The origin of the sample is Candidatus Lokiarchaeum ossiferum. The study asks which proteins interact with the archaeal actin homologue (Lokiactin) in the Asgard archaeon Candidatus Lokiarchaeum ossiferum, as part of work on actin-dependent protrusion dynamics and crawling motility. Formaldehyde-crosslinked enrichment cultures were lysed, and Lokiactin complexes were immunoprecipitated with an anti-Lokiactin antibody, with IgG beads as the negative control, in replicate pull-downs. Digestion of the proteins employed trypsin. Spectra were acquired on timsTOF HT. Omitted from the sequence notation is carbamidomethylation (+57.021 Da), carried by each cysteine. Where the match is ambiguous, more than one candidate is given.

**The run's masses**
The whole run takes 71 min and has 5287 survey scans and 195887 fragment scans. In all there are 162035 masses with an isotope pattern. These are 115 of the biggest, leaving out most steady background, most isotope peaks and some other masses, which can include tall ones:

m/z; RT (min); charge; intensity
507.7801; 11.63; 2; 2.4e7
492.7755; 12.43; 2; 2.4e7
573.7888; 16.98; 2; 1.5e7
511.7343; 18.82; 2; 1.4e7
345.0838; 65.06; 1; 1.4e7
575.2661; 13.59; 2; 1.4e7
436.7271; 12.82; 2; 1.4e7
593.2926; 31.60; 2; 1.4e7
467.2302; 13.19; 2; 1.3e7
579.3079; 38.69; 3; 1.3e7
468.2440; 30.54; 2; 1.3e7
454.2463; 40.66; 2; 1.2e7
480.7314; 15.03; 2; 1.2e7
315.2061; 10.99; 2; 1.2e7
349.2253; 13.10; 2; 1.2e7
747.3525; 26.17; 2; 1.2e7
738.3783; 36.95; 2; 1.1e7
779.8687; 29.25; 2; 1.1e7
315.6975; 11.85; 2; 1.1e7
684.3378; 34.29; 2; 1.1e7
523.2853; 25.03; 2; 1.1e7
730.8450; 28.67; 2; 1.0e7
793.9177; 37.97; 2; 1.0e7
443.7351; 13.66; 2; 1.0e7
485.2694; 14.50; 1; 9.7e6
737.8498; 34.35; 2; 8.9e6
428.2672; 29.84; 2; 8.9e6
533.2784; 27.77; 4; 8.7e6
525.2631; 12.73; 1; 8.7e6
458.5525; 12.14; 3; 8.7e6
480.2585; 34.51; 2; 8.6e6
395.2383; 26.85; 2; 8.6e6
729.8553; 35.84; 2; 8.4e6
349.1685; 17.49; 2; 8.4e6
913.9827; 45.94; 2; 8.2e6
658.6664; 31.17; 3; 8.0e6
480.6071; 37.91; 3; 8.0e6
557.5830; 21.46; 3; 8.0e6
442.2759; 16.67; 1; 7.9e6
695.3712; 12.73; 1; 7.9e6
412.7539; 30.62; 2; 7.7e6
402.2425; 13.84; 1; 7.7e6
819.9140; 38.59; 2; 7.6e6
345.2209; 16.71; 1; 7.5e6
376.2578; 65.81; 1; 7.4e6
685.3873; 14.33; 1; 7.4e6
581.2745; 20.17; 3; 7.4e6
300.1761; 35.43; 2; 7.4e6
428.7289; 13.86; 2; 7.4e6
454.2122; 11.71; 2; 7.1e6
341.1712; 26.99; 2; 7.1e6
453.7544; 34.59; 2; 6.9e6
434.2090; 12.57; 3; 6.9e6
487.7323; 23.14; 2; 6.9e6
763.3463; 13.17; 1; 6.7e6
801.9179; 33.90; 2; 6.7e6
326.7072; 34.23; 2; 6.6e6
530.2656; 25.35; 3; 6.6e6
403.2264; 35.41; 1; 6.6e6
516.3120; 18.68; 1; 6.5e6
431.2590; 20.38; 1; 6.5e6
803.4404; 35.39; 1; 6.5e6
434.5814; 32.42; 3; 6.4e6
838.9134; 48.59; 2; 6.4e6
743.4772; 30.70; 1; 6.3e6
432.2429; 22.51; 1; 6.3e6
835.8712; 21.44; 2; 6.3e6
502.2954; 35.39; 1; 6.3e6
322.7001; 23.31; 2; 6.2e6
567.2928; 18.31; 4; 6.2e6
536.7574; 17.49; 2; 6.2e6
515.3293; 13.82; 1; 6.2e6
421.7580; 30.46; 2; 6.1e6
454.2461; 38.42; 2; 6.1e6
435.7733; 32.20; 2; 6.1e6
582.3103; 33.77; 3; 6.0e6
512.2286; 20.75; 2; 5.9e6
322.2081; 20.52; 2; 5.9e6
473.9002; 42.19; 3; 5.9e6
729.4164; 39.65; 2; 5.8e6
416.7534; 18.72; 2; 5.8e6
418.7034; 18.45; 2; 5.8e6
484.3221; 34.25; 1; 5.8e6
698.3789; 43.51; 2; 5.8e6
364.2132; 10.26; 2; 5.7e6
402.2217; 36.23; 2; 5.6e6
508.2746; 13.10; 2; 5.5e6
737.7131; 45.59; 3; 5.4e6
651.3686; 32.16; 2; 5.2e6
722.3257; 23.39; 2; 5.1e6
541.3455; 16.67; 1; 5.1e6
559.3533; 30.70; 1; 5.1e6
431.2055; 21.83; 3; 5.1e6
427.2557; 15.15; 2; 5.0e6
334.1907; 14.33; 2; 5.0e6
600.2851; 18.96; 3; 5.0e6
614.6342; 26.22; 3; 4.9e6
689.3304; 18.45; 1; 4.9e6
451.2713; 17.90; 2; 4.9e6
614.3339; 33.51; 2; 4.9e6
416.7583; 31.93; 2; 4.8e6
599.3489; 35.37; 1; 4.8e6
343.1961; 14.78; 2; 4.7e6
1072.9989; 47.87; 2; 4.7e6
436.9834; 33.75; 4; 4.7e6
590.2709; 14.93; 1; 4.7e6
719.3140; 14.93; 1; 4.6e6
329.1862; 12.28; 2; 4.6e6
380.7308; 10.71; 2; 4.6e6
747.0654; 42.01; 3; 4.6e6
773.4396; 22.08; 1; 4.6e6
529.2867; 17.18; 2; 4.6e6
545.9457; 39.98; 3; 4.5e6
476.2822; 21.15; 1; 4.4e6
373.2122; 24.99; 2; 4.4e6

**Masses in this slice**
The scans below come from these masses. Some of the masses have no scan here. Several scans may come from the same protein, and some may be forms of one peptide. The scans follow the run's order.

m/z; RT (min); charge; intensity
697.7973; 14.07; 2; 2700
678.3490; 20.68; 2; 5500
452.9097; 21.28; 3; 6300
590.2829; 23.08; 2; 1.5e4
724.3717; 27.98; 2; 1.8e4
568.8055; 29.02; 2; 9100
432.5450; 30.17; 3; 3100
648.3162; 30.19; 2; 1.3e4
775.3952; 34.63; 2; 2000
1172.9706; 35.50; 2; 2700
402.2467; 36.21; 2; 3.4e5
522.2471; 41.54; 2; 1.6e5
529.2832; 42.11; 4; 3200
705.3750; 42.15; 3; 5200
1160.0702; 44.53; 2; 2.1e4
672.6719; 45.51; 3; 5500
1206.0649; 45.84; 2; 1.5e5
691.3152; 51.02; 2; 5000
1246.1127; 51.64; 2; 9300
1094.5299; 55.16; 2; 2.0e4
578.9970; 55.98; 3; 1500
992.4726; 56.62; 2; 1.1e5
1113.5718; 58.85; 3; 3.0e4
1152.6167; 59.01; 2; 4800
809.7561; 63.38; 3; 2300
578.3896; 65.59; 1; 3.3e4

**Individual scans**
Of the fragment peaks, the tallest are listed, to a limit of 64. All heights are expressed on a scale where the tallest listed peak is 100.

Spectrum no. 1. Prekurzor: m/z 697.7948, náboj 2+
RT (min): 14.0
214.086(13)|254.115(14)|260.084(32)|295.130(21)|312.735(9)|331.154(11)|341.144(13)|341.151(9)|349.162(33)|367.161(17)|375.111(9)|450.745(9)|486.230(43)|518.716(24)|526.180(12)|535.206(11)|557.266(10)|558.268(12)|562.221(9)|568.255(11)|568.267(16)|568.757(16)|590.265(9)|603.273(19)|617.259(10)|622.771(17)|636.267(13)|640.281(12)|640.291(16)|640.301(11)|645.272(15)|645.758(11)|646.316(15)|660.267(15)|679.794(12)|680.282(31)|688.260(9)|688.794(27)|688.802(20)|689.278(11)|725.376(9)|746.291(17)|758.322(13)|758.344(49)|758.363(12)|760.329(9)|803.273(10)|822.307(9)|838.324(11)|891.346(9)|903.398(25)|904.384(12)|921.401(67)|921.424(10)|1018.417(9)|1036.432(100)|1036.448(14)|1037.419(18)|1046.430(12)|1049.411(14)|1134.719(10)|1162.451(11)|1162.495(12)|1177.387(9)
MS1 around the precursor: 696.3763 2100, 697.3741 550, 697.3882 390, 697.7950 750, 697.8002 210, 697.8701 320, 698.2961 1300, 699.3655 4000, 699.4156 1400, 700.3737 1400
Labelled peaks: no ion series assigned
Candidates, best first: unknown

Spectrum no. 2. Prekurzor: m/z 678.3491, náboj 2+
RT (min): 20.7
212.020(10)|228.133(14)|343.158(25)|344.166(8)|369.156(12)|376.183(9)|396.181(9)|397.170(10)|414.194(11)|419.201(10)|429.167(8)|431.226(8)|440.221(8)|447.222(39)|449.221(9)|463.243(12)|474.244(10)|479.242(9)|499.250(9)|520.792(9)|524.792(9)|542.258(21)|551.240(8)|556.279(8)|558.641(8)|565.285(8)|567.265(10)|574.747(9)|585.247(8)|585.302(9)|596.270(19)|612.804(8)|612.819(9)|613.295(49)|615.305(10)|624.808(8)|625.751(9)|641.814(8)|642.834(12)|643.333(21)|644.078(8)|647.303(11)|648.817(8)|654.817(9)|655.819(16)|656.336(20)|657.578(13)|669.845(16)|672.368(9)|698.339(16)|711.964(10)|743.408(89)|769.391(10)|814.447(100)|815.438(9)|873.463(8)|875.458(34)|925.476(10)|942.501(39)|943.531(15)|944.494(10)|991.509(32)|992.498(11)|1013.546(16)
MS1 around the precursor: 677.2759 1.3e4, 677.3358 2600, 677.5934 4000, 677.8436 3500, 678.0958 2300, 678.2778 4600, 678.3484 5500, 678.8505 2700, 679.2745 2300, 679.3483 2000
Labelled peaks: no ion series assigned
Candidates, best first: unknown

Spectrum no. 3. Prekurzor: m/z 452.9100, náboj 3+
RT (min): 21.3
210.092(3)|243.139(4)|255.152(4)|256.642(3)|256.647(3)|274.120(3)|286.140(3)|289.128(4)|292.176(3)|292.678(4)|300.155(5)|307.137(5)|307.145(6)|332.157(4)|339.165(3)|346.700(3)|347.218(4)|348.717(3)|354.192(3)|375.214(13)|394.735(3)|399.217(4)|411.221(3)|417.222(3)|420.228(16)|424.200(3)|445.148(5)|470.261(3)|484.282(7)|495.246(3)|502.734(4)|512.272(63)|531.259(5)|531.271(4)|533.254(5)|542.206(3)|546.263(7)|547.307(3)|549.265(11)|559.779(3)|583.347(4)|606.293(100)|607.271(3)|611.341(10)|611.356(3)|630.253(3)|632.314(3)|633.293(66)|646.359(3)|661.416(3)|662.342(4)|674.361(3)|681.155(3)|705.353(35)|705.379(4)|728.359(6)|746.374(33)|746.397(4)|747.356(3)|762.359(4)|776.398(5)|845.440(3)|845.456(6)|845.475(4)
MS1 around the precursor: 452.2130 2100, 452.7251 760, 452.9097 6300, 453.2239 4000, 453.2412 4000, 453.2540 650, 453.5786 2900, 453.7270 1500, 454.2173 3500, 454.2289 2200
Labelled peaks: [(417.222, "y3 +NQR"), (546.263, "y4 +E"), (633.293, "y5 +S"), (746.374, "y6 +I"), (845.440, "y7 +V"), (375.214, "b3 +RAF"), (512.272, "b4 +H"), (256.642, "b4^2"), (611.341, "b5 +V"), (728.359, "y6-H2O"), (495.246, "b4-NH3"), (347.218, "a3"), (583.347, "a5")]
Candidates, best first: {"RAFHVISENQR": "99%"}

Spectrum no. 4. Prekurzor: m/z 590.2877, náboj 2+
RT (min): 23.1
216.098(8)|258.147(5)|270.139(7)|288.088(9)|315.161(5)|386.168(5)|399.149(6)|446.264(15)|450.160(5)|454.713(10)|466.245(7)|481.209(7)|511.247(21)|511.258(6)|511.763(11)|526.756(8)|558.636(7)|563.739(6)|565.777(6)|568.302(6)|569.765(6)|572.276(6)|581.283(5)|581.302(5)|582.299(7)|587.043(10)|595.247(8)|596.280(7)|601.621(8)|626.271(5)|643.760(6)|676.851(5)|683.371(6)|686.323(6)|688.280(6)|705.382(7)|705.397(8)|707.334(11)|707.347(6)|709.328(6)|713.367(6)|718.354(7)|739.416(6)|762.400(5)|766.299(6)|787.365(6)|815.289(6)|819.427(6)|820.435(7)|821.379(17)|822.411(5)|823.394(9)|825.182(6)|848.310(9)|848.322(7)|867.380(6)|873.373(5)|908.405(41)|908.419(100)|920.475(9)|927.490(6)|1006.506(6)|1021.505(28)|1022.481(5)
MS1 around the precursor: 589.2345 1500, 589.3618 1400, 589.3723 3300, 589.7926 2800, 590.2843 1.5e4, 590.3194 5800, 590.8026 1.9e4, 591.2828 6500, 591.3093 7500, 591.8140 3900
Labelled peaks: [(446.264, "y4"), (707.334, "y6 +CT"), (821.379, "y7 +N"), (908.419, "y8 +S"), (454.713, "y8^2"), (1021.505, "y9 +I"), (511.258, "y9^2"), (258.147, "y2-H2O"), (581.283, "precursor-H2O^2")]
Candidates, best first: {"SAISNCTGIEK": "99%"}

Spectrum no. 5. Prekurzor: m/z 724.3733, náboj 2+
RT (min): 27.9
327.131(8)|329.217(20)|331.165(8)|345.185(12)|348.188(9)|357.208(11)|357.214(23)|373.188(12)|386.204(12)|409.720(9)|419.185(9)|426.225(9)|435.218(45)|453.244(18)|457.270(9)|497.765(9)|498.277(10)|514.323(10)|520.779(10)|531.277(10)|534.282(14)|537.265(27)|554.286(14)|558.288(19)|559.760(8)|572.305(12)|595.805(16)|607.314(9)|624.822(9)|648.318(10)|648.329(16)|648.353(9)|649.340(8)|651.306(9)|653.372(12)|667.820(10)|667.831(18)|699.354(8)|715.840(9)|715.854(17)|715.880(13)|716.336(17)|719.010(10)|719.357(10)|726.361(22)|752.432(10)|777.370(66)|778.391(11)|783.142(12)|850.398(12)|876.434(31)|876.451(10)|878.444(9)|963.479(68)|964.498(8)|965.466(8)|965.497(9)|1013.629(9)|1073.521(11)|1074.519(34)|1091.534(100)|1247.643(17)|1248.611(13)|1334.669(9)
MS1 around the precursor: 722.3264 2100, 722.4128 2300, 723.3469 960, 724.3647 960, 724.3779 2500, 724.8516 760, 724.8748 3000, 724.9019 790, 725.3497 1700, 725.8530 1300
Labelled peaks: [(348.188, "y3 +SNK"), (435.218, "y4 +S"), (534.282, "y5 +V"), (648.329, "y6 +N"), (777.370, "y7 +E"), (876.434, "y8 +V"), (963.479, "y9 +S"), (1091.534, "y10 +Q"), (595.805, "y11^2 +V"), (1247.643, "y12 +G"), (1334.669, "y13 +S"), (667.831, "y13^2"), (357.214, "b4"), (572.305, "b6 +QS"), (331.165, "y3-NH3"), (1073.521, "y10-H2O"), (1074.519, "y10-NH3"), (537.265, "y10-H2O^2"), (554.286, "b6-H2O"), (653.372, "b7-H2O"), (329.217, "a4"), (715.854, "precursor-NH3^2")]
Candidates, best first: {"ISGVQSVENVSSNK": "99%"}

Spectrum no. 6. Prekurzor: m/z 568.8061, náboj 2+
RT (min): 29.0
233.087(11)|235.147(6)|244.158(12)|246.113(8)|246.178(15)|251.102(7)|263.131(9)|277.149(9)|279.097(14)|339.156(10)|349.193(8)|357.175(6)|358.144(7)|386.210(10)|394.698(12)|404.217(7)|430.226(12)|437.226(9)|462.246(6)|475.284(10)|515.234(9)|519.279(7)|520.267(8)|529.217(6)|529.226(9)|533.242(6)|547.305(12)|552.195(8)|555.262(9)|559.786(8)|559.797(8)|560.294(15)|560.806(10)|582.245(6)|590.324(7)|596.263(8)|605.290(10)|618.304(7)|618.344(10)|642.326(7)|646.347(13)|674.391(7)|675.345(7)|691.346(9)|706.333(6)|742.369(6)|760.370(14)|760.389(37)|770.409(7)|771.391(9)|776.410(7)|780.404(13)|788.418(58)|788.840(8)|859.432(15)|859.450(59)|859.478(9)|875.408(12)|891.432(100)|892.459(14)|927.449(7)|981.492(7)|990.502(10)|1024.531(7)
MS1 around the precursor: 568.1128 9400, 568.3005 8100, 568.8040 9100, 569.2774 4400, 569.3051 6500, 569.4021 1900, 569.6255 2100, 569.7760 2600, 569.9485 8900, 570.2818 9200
Labelled peaks: [(246.178, "y2 +VK"), (519.279, "y5 +GTD"), (618.344, "b5"), (675.345, "b6 +G"), (776.410, "b7 +T"), (891.432, "b8 +D"), (990.502, "b9 +V"), (559.797, "precursor-H2O^2"), (560.294, "precursor-NH3^2")]
Candidates, best first: {"RNSLFGTDVK": "95%"}

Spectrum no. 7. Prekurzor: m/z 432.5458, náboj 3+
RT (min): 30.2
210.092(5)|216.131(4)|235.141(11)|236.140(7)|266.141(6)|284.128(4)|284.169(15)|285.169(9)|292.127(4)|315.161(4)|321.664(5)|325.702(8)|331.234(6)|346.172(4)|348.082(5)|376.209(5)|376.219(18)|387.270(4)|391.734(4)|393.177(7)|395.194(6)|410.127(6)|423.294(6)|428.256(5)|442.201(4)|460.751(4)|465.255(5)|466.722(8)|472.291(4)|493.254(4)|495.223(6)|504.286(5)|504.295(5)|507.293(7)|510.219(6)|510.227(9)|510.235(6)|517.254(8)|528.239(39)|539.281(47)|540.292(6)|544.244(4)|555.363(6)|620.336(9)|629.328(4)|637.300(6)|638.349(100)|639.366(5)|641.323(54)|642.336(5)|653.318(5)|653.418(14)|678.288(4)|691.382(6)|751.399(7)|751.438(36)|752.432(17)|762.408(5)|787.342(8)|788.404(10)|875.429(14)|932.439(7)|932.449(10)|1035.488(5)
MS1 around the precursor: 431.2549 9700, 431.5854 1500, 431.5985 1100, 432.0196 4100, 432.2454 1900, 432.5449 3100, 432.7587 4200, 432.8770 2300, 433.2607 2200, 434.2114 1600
Labelled peaks: [(284.169, "y2 +HK"), (528.239, "y4 +ED"), (641.323, "y5 +I"), (788.404, "y6 +F"), (875.429, "y7 +S"), (932.449, "y8 +G"), (466.722, "y8^2"), (517.254, "y9^2 +T"), (510.235, "y4-H2O"), (346.172, "b3-H2O"), (637.300, "b6-H2O"), (235.141, "a2"), (292.127, "internal-GSF"), (393.177, "internal-TGSF"), (495.223, "internal-IEDH")]
Candidates, best first: {"YVTGSFIEDHK": "99%"}

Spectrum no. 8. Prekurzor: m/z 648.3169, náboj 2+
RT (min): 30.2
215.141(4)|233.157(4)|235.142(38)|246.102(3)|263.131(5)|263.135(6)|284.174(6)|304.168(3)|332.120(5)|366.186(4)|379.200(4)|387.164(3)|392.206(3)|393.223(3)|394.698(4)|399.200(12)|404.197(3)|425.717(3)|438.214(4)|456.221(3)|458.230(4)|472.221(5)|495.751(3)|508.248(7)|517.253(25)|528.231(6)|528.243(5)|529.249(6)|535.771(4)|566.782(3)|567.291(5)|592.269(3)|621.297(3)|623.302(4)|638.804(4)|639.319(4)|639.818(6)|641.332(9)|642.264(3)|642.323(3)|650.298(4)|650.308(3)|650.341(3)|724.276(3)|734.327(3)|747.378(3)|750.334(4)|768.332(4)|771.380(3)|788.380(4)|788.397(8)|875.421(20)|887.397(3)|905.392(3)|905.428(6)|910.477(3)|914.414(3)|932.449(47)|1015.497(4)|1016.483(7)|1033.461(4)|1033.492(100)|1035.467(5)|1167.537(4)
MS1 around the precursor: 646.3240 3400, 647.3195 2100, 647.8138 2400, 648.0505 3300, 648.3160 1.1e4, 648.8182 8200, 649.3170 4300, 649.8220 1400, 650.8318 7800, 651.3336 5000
The same neutral mass as scan 7, at another charge and at about the same time. The peaks in common include scan 7's y2, y4, y5, y6, y7, y8 and y9^2.
Labelled peaks: [(284.174, "y2 +HK"), (399.200, "y3 +D"), (528.243, "y4 +E"), (641.332, "y5 +I"), (788.397, "y6 +F"), (394.698, "y6^2"), (875.421, "y7 +S"), (438.214, "y7^2"), (932.449, "y8 +G"), (1033.492, "y9 +T"), (517.253, "y9^2"), (566.782, "y10^2 +V"), (263.135, "b2 +YV"), (508.248, "b5 +TGS"), (771.380, "y6-NH3"), (1015.497, "y9-H2O"), (1016.483, "y9-NH3"), (235.142, "a2"), (639.319, "precursor-H2O^2")]
Candidates, best first: {"YVTGSFIEDHK": "99%"}

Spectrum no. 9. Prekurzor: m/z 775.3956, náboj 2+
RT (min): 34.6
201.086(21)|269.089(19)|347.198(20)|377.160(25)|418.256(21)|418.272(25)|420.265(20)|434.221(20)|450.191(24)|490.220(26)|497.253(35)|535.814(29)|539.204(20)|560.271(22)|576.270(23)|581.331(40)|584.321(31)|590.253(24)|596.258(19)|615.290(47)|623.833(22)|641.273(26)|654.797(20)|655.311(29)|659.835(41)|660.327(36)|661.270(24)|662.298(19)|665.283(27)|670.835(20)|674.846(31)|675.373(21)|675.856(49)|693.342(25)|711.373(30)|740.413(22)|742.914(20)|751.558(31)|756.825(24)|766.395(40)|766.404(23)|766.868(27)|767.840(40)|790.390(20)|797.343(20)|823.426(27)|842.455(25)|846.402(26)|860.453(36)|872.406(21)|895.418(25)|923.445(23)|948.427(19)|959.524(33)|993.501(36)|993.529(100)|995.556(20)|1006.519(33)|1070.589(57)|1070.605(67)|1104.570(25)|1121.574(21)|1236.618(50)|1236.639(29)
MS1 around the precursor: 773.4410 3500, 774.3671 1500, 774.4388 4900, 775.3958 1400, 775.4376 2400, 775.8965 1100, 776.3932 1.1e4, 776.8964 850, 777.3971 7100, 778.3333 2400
Labelled peaks: [(418.272, "y4"), (581.331, "y5 +Y"), (993.529, "y9"), (1121.574, "y10 +Q"), (1236.618, "y11 +D"), (201.086, "b2 +EA"), (1104.570, "y10-NH3"), (596.258, "b6-H2O"), (766.395, "precursor-H2O^2"), (766.868, "precursor-NH3^2")]
Candidates, best first: {"EAIDQGNQIYTAVK": "90%"}

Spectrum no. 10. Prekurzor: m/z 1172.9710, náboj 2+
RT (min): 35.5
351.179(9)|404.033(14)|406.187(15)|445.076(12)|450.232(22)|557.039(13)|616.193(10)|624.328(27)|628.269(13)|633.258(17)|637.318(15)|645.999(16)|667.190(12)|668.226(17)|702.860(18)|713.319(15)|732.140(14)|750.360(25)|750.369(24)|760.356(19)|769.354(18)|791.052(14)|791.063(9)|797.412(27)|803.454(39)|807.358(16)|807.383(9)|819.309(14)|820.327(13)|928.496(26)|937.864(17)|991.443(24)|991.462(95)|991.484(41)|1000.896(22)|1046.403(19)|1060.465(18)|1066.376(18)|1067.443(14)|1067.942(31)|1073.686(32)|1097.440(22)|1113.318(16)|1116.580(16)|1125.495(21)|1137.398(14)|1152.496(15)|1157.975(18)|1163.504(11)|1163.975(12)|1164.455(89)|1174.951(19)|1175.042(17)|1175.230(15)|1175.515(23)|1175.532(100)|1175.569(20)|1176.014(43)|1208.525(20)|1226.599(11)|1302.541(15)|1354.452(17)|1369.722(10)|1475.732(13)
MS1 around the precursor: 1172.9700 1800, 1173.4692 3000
Labelled peaks: [(450.232, "y4"), (750.360, "y6 +NW"), (807.383, "y7 +G"), (991.462, "y9 +PS"), (1208.525, "y11 +GC"), (1000.896, "y18^2"), (633.258, "b5"), (819.309, "b7 +GE"), (1066.376, "b9 +CS"), (1137.398, "b10 +A"), (1354.452, "b12 +GC"), (1163.975, "precursor-H2O^2"), (1164.455, "precursor-NH3^2")]
Candidates, best first: {"ACIQCGECSAGCPSGNWTAMK": "90%"}

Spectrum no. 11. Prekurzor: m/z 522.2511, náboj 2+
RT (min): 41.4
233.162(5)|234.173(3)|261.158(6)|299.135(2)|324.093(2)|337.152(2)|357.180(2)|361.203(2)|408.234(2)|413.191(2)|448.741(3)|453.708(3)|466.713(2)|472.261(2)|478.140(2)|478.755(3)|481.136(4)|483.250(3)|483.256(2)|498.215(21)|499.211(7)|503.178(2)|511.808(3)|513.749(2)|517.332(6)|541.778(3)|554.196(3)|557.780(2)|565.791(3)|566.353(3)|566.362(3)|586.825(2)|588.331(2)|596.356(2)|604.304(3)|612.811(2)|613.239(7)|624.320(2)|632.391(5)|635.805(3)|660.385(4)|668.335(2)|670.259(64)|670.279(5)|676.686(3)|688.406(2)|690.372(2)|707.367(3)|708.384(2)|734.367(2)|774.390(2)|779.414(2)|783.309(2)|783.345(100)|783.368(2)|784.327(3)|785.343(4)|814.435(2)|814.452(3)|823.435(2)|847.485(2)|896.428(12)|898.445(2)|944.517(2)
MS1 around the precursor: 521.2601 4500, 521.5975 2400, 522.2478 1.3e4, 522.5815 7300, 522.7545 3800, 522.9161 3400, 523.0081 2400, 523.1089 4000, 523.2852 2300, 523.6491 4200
Labelled peaks: [(498.215, "y3 +YCR"), (613.239, "y4 +D"), (670.259, "y5 +G"), (783.345, "y6 +L"), (896.428, "y7 +L"), (261.158, "b2 +FL"), (233.162, "a2")]
Candidates, best first: {"FLLGDYCR": "99%"}

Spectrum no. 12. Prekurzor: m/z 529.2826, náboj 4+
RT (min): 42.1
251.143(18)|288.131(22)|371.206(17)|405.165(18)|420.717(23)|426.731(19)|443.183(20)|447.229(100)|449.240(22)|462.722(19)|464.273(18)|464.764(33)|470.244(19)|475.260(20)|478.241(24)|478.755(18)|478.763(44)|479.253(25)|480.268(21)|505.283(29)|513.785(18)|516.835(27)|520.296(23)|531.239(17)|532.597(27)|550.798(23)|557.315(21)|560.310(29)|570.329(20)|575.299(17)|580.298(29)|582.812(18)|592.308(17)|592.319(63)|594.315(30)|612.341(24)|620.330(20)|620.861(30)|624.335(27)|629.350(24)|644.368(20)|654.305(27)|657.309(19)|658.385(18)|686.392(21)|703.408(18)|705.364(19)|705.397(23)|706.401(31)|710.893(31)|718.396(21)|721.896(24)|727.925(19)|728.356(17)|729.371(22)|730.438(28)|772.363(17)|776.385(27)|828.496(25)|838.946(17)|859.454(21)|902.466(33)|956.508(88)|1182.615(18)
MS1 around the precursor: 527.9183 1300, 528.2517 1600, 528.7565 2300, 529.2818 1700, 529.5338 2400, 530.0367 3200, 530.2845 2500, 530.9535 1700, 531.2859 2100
Labelled peaks: [(505.283, "y4"), (592.308, "y5 +S"), (705.397, "y6 +L"), (629.350, "y12^2"), (592.319, "b5"), (956.508, "b9"), (478.755, "b9^2"), (612.341, "b12^2 +PLG"), (705.364, "b14^2 +GE"), (620.330, "y12-H2O^2"), (575.299, "b5-NH3"), (420.717, "b8-NH3^2"), (470.244, "b9-NH3^2")]
Candidates, best first: {"NLVQHGHAVPLGGELSTWAK": "90%"}

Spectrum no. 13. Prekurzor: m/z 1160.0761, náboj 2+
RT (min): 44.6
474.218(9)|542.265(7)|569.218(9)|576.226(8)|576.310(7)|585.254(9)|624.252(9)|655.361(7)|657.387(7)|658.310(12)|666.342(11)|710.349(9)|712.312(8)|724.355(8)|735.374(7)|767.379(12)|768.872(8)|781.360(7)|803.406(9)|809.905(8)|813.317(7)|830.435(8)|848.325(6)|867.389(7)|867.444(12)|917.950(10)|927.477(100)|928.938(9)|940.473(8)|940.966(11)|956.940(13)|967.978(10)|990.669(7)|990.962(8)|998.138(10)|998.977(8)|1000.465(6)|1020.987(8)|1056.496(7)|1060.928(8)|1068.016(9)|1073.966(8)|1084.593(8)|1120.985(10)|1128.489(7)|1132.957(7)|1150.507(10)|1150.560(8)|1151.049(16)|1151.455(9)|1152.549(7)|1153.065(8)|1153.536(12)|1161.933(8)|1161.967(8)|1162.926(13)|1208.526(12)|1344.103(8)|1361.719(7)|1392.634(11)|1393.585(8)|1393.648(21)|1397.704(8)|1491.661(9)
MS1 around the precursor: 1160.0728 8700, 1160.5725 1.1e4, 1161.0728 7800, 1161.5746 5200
Labelled peaks: no ion series assigned
Candidates, best first: no confident match

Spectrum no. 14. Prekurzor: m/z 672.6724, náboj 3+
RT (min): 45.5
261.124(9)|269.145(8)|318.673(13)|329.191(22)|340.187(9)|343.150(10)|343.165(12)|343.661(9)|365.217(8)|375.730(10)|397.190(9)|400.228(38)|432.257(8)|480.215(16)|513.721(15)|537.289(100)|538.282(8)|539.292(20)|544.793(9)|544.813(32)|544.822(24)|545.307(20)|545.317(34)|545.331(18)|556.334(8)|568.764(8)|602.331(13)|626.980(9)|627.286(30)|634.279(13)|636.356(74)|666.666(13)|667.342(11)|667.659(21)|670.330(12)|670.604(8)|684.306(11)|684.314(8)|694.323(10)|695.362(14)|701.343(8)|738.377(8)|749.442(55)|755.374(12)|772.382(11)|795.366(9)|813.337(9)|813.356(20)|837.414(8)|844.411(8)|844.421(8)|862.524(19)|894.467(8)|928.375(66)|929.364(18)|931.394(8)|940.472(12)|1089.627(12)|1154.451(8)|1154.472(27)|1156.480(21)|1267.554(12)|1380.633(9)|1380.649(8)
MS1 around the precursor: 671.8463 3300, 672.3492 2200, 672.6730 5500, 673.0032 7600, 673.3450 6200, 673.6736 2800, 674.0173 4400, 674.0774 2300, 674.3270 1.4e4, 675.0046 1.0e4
Labelled peaks: [(329.191, "y3 +PGR"), (400.228, "y4 +A"), (537.289, "y5 +H"), (269.145, "y5^2"), (636.356, "y6 +V"), (749.442, "y7 +I"), (862.524, "y8 +L"), (544.813, "y10^2 +PE"), (602.331, "y11^2 +D"), (695.362, "y13^2 +GE"), (626.980, "y17^3"), (480.215, "b4"), (627.286, "b5 +F"), (684.314, "b6 +G"), (813.356, "b7 +E"), (928.375, "b8 +D"), (1154.472, "b10 +PE"), (1267.554, "b11 +L"), (634.279, "b11^2"), (1380.649, "b12 +I"), (844.411, "b15^2 +VHA"), (666.666, "precursor-H2O^3"), (340.187, "internal-PEL"), (545.317, "y10^2 M+1")]
Candidates, best first: {"HNDIFGEDPELIVHAPGR": "99%"}

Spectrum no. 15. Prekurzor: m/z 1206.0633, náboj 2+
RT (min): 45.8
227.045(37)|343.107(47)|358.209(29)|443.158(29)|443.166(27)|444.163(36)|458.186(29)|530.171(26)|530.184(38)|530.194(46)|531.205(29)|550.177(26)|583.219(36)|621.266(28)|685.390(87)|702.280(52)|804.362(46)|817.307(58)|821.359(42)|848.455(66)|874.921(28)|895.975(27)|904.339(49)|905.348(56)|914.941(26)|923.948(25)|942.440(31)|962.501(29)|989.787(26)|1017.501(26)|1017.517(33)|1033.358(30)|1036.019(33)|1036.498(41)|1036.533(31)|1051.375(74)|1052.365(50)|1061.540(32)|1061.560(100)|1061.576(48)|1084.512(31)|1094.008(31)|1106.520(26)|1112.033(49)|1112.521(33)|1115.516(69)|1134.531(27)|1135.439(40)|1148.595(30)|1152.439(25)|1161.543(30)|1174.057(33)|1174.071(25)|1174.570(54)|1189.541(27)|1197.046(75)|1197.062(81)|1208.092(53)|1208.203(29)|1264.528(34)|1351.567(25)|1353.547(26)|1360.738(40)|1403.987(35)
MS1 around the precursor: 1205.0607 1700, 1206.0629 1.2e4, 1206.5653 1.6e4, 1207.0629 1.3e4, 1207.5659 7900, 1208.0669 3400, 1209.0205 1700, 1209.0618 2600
Labelled peaks: no ion series assigned
Candidates, best first: unassigned

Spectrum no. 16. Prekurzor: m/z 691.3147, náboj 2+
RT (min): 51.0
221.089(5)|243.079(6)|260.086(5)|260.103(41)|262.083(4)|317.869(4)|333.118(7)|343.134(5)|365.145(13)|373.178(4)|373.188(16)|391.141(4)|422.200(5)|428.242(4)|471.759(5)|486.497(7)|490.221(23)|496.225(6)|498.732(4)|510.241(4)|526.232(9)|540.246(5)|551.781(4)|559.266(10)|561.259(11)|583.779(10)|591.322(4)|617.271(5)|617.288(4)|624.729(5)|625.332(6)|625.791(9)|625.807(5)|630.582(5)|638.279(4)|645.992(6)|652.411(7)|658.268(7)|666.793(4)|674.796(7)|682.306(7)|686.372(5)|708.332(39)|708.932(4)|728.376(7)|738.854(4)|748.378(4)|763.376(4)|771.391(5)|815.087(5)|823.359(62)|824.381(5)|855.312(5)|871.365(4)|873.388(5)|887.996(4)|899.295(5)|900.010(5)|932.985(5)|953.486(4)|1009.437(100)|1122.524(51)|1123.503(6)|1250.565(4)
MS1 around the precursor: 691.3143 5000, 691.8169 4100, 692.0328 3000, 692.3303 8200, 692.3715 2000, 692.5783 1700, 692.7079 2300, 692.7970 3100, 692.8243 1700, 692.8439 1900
Labelled peaks: [(490.221, "y4"), (561.259, "y5 +A"), (708.332, "y6 +F"), (823.359, "y7 +D"), (1009.437, "y8 +W"), (1122.524, "y9 +L"), (1250.565, "y10 +Q"), (625.791, "y10^2"), (260.103, "b2 +MQ"), (373.188, "b3 +L"), (559.266, "b4 +W"), (496.225, "y8-H2O^2"), (617.288, "y10-NH3^2"), (243.079, "b2-NH3"), (682.306, "precursor-H2O^2")]
Candidates, best first: {"MQLWDFAGEER": "99%"}

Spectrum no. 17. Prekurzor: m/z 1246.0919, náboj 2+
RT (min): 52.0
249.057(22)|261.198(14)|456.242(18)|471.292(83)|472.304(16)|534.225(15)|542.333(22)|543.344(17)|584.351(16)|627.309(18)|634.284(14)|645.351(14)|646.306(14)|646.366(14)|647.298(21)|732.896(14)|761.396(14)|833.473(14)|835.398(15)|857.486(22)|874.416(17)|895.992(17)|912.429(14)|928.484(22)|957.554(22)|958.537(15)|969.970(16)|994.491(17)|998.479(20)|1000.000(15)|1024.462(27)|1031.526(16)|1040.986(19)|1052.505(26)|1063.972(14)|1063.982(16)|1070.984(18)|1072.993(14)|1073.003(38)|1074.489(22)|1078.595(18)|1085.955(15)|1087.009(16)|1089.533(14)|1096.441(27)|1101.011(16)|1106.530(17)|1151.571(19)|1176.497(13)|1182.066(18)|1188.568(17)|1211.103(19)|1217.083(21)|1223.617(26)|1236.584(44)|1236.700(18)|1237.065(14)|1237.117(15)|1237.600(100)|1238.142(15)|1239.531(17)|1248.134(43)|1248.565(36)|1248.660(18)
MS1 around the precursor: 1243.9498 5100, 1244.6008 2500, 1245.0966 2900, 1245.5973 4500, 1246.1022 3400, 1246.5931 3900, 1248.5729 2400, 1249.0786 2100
Labelled peaks: [(471.292, "y4"), (542.333, "y5 +A"), (957.554, "y9"), (646.306, "b5"), (1236.584, "precursor-H2O^2"), (1237.065, "precursor-NH3^2")]
Candidates, best first: {"MWSQIDESEGIEQSLSQAPNLK with an M+1 precursor": "25%", "MWSQIDESEGIEQSLSQ[Deamidated]APNLK": "25%"}

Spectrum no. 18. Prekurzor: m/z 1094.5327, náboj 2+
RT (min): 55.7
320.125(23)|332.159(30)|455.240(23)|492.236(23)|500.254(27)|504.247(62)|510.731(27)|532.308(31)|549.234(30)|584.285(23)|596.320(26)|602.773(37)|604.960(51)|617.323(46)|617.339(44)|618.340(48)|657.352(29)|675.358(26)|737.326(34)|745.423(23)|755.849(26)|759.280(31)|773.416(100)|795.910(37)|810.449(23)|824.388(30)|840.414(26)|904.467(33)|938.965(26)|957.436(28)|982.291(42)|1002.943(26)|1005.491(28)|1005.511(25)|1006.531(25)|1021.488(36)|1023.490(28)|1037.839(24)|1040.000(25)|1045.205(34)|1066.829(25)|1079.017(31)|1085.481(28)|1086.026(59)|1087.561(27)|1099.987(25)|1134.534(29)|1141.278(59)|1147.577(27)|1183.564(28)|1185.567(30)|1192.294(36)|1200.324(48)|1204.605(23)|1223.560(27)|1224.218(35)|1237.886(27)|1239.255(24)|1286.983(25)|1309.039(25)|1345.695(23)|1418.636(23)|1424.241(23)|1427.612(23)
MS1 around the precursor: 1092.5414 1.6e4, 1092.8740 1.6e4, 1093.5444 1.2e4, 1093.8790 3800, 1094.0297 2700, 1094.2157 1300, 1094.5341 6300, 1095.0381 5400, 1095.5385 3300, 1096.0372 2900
Labelled peaks: no ion series assigned
Candidates, best first: unassigned

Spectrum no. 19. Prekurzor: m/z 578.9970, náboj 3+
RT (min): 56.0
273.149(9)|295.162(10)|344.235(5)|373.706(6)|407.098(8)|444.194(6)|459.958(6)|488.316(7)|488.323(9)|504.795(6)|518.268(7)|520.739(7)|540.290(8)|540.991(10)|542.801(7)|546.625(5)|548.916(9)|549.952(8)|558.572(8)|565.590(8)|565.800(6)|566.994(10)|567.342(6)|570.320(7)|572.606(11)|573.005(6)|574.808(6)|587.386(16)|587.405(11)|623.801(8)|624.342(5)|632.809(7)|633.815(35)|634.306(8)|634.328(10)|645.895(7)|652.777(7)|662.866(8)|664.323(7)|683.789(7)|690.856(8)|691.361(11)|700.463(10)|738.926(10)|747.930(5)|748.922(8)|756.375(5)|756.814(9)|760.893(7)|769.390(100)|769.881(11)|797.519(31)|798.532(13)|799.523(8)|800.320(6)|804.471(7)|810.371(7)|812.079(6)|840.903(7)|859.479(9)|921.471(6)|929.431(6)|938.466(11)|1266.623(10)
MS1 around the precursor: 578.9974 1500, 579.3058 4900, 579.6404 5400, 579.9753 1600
Labelled peaks: [(488.316, "y4"), (587.386, "y5 +V"), (700.463, "y6 +I"), (797.519, "y7 +P"), (938.466, "b8"), (518.268, "b9^2 +P"), (574.808, "b10^2 +I"), (624.342, "b11^2 +V"), (738.926, "y13-NH3^2"), (295.162, "b5-H2O^2"), (565.800, "b10-H2O^2"), (573.005, "precursor-H2O^3")]
Candidates, best first: {"QLVEHSPFPIVLLSR": "90%"}

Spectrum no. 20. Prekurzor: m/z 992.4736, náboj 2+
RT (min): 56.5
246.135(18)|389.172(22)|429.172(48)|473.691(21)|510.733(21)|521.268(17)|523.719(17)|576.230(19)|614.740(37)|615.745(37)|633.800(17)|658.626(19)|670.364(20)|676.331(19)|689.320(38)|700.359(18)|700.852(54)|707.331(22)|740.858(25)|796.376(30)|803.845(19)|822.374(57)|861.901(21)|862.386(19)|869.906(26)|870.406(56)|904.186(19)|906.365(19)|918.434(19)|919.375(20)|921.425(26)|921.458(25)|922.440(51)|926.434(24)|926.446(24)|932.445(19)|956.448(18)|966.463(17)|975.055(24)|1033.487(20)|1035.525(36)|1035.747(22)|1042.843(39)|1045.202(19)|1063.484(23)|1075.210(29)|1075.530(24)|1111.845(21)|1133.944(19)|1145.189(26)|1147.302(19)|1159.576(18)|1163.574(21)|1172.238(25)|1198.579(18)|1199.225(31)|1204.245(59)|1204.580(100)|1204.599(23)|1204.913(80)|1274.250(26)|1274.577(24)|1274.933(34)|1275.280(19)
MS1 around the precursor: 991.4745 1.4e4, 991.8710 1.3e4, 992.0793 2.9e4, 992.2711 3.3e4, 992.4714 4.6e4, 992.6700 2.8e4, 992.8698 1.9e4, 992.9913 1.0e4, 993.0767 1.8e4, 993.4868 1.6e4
Labelled peaks: no ion series assigned
Candidates, best first: none found

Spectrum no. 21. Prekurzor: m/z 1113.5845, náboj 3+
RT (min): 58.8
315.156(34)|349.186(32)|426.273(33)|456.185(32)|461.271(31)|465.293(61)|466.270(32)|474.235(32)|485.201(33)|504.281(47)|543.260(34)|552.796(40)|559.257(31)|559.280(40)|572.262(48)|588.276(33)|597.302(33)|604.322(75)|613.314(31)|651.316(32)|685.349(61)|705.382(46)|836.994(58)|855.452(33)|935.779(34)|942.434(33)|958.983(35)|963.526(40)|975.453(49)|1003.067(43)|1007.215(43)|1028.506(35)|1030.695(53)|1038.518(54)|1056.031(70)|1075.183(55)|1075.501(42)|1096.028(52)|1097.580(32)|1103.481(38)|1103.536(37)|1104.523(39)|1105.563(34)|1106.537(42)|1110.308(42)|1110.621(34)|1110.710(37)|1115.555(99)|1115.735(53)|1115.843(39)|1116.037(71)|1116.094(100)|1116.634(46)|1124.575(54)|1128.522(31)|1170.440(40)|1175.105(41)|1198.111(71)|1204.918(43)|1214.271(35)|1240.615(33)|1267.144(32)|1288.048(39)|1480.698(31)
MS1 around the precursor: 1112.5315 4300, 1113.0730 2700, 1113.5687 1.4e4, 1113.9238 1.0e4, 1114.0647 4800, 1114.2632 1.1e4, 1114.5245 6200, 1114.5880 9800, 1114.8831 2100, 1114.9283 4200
Labelled peaks: no ion series assigned
Candidates, best first: unassigned

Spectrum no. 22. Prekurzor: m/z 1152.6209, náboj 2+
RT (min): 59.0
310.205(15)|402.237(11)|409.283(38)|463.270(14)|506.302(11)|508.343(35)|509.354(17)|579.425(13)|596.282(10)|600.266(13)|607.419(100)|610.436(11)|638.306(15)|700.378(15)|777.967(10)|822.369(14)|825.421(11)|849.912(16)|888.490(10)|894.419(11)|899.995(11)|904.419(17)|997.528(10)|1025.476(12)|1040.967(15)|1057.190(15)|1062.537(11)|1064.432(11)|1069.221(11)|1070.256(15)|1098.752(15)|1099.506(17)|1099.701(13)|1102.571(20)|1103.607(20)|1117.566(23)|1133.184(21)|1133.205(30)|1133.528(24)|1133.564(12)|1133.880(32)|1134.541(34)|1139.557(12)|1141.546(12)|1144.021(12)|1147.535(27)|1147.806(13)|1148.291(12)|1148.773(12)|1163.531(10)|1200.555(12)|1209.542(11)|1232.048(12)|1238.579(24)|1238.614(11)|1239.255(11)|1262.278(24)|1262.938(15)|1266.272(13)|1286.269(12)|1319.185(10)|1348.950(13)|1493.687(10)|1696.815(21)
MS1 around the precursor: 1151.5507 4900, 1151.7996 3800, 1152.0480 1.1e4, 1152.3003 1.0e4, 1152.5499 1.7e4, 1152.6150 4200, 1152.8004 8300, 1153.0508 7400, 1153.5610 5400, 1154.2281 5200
Labelled peaks: [(1696.815, "y14"), (997.528, "y17^2 +VVV"), (1102.571, "y19^2 +PI"), (409.283, "b4"), (508.343, "b5 +V"), (607.419, "b6 +V"), (579.425, "a6")]
Candidates, best first: {"VPIVVVPSTYCQITEDELIK with an M+1 precursor": "35%"}

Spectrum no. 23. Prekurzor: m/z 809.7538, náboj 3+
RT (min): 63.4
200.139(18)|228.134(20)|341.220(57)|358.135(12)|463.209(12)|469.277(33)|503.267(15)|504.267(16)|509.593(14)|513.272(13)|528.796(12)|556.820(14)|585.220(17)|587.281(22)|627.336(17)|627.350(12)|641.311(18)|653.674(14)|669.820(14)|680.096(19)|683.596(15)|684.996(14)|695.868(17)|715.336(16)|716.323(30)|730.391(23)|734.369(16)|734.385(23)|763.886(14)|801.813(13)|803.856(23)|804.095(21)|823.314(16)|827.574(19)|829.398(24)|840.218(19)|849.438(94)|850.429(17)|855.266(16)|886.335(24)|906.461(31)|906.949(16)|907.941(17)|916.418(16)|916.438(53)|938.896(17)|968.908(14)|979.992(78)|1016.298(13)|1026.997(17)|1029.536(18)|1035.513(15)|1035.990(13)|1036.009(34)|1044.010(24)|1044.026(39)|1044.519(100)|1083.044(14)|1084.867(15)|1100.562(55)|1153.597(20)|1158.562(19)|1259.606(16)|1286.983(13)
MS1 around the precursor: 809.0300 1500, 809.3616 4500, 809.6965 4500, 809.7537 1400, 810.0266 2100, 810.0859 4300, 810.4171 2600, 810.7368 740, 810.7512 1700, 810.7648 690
Labelled peaks: [(587.281, "y5"), (716.323, "y6 +E"), (829.398, "y7 +I"), (916.438, "y8 +S"), (1029.536, "y9 +L"), (1158.562, "y10 +E"), (1259.606, "y11 +T"), (849.438, "y15^2"), (906.461, "y16^2 +N"), (979.992, "y17^2 +F"), (1044.026, "y18^2 +Q"), (1100.562, "y19^2 +I"), (228.134, "b2 +NL"), (341.220, "b3 +I"), (469.277, "b4 +Q"), (730.391, "b6 +FN"), (734.385, "y13-H2O^2"), (1035.513, "y18-NH3^2"), (200.139, "a2"), (1036.009, "y18-NH3^2 M+1")]
Candidates, best first: {"NLIQFNPDILTELSIEESHSK": "99%"}

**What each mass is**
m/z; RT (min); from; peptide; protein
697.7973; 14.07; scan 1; no label; -
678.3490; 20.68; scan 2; no label; -
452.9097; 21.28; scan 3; RAFHVISENQR; galK
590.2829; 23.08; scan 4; SAISNCTGIEK; Glucose import ATP-binding protein GlcV (A0ABY6HQX3)
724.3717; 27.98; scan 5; ISGVQSVENVSSNK; Glucose import ATP-binding protein GlcV (A0ABY6HQX3)
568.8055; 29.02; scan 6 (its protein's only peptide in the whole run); RNSLFGTDVK; phosphoenolpyruvate mutase (A0ABY6HWM8) (rests on one peptide)
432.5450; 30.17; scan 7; YVTGSFIEDHK; GTP-binding protein (A0ABY6HUX2)
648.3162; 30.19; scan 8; YVTGSFIEDHK; GTP-binding protein (A0ABY6HUX2)
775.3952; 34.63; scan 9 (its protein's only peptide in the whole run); EAIDQGNQIYTAVK; Dihydrolipoyl dehydrogenase (A0ABY6HKF8) (rests on one peptide)
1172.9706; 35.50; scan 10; ACIQCGECSAGCPSGNWTAMK; H(2)/formate:CoB-CoM heterodisulfide,ferredoxin reductase subunit C1 (A0ABY6HSB2)
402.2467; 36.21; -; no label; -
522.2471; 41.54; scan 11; FLLGDYCR; GTP-binding protein (A0ABY6HUX2)
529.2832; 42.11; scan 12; NLVQHGHAVPLGGELSTWAK; H(2)/formate:CoB-CoM heterodisulfide,ferredoxin reductase subunit C1 (A0ABY6HSB2)
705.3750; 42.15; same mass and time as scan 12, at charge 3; NLVQHGHAVPLGGELSTWAK; H(2)/formate:CoB-CoM heterodisulfide,ferredoxin reductase subunit C1 (A0ABY6HSB2)
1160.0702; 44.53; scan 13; no label; -
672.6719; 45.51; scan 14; HNDIFGEDPELIVHAPGR; galK
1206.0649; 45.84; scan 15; no label; -
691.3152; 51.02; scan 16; MQLWDFAGEER; GTP-binding protein (A0ABY6HUX2)
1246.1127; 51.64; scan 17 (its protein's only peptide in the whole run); MWSQIDESEGIEQSLSQAPNLK with an M+1 precursor (only a guess); Dihydrolipoyl dehydrogenase (A0ABY6HKF8), if the peptide is right (rests on one peptide)
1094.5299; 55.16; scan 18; no label; -
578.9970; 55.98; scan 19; QLVEHSPFPIVLLSR; histidine kinase (A0ABY6HYC7)
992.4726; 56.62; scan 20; no label; -
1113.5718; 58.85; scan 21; no label; -
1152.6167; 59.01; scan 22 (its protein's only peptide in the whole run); VPIVVVPSTYCQITEDELIK with an M+1 precursor (only a guess); phosphoenolpyruvate mutase (A0ABY6HWM8), if the peptide is right (rests on one peptide)
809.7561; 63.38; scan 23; NLIQFNPDILTELSIEESHSK; H(2)/formate:CoB-CoM heterodisulfide,ferredoxin reductase subunit C1 (A0ABY6HSB2)
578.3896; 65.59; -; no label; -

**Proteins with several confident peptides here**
- Scans 3 and 14: 2 peptides of Galactokinase (galK, A0ABY6HQW0). These scans cover residues 11-28 and 267-277 of its 386 residues.
- Scans 4 and 5: 2 peptides of Glucose import ATP-binding protein GlcV (NEF87_002193, A0ABY6HQX3). These scans cover residues 246-270 of its 321 residues.
- Scans 7, 8, 11 and 16: 3 peptides of GTP-binding protein (NEF87_002639, A0ABY6HUX2). These scans cover residues 26-36, 58-68 and 71-78 of its 175 residues.
- Scans 10, 12 and 23: 3 peptides of H(2)/formate:CoB-CoM heterodisulfide,ferredoxin reductase subunit C1 (NEF87_002032, A0ABY6HSB2). These scans cover residues 6-26, 29-49 and 116-135 of its 176 residues.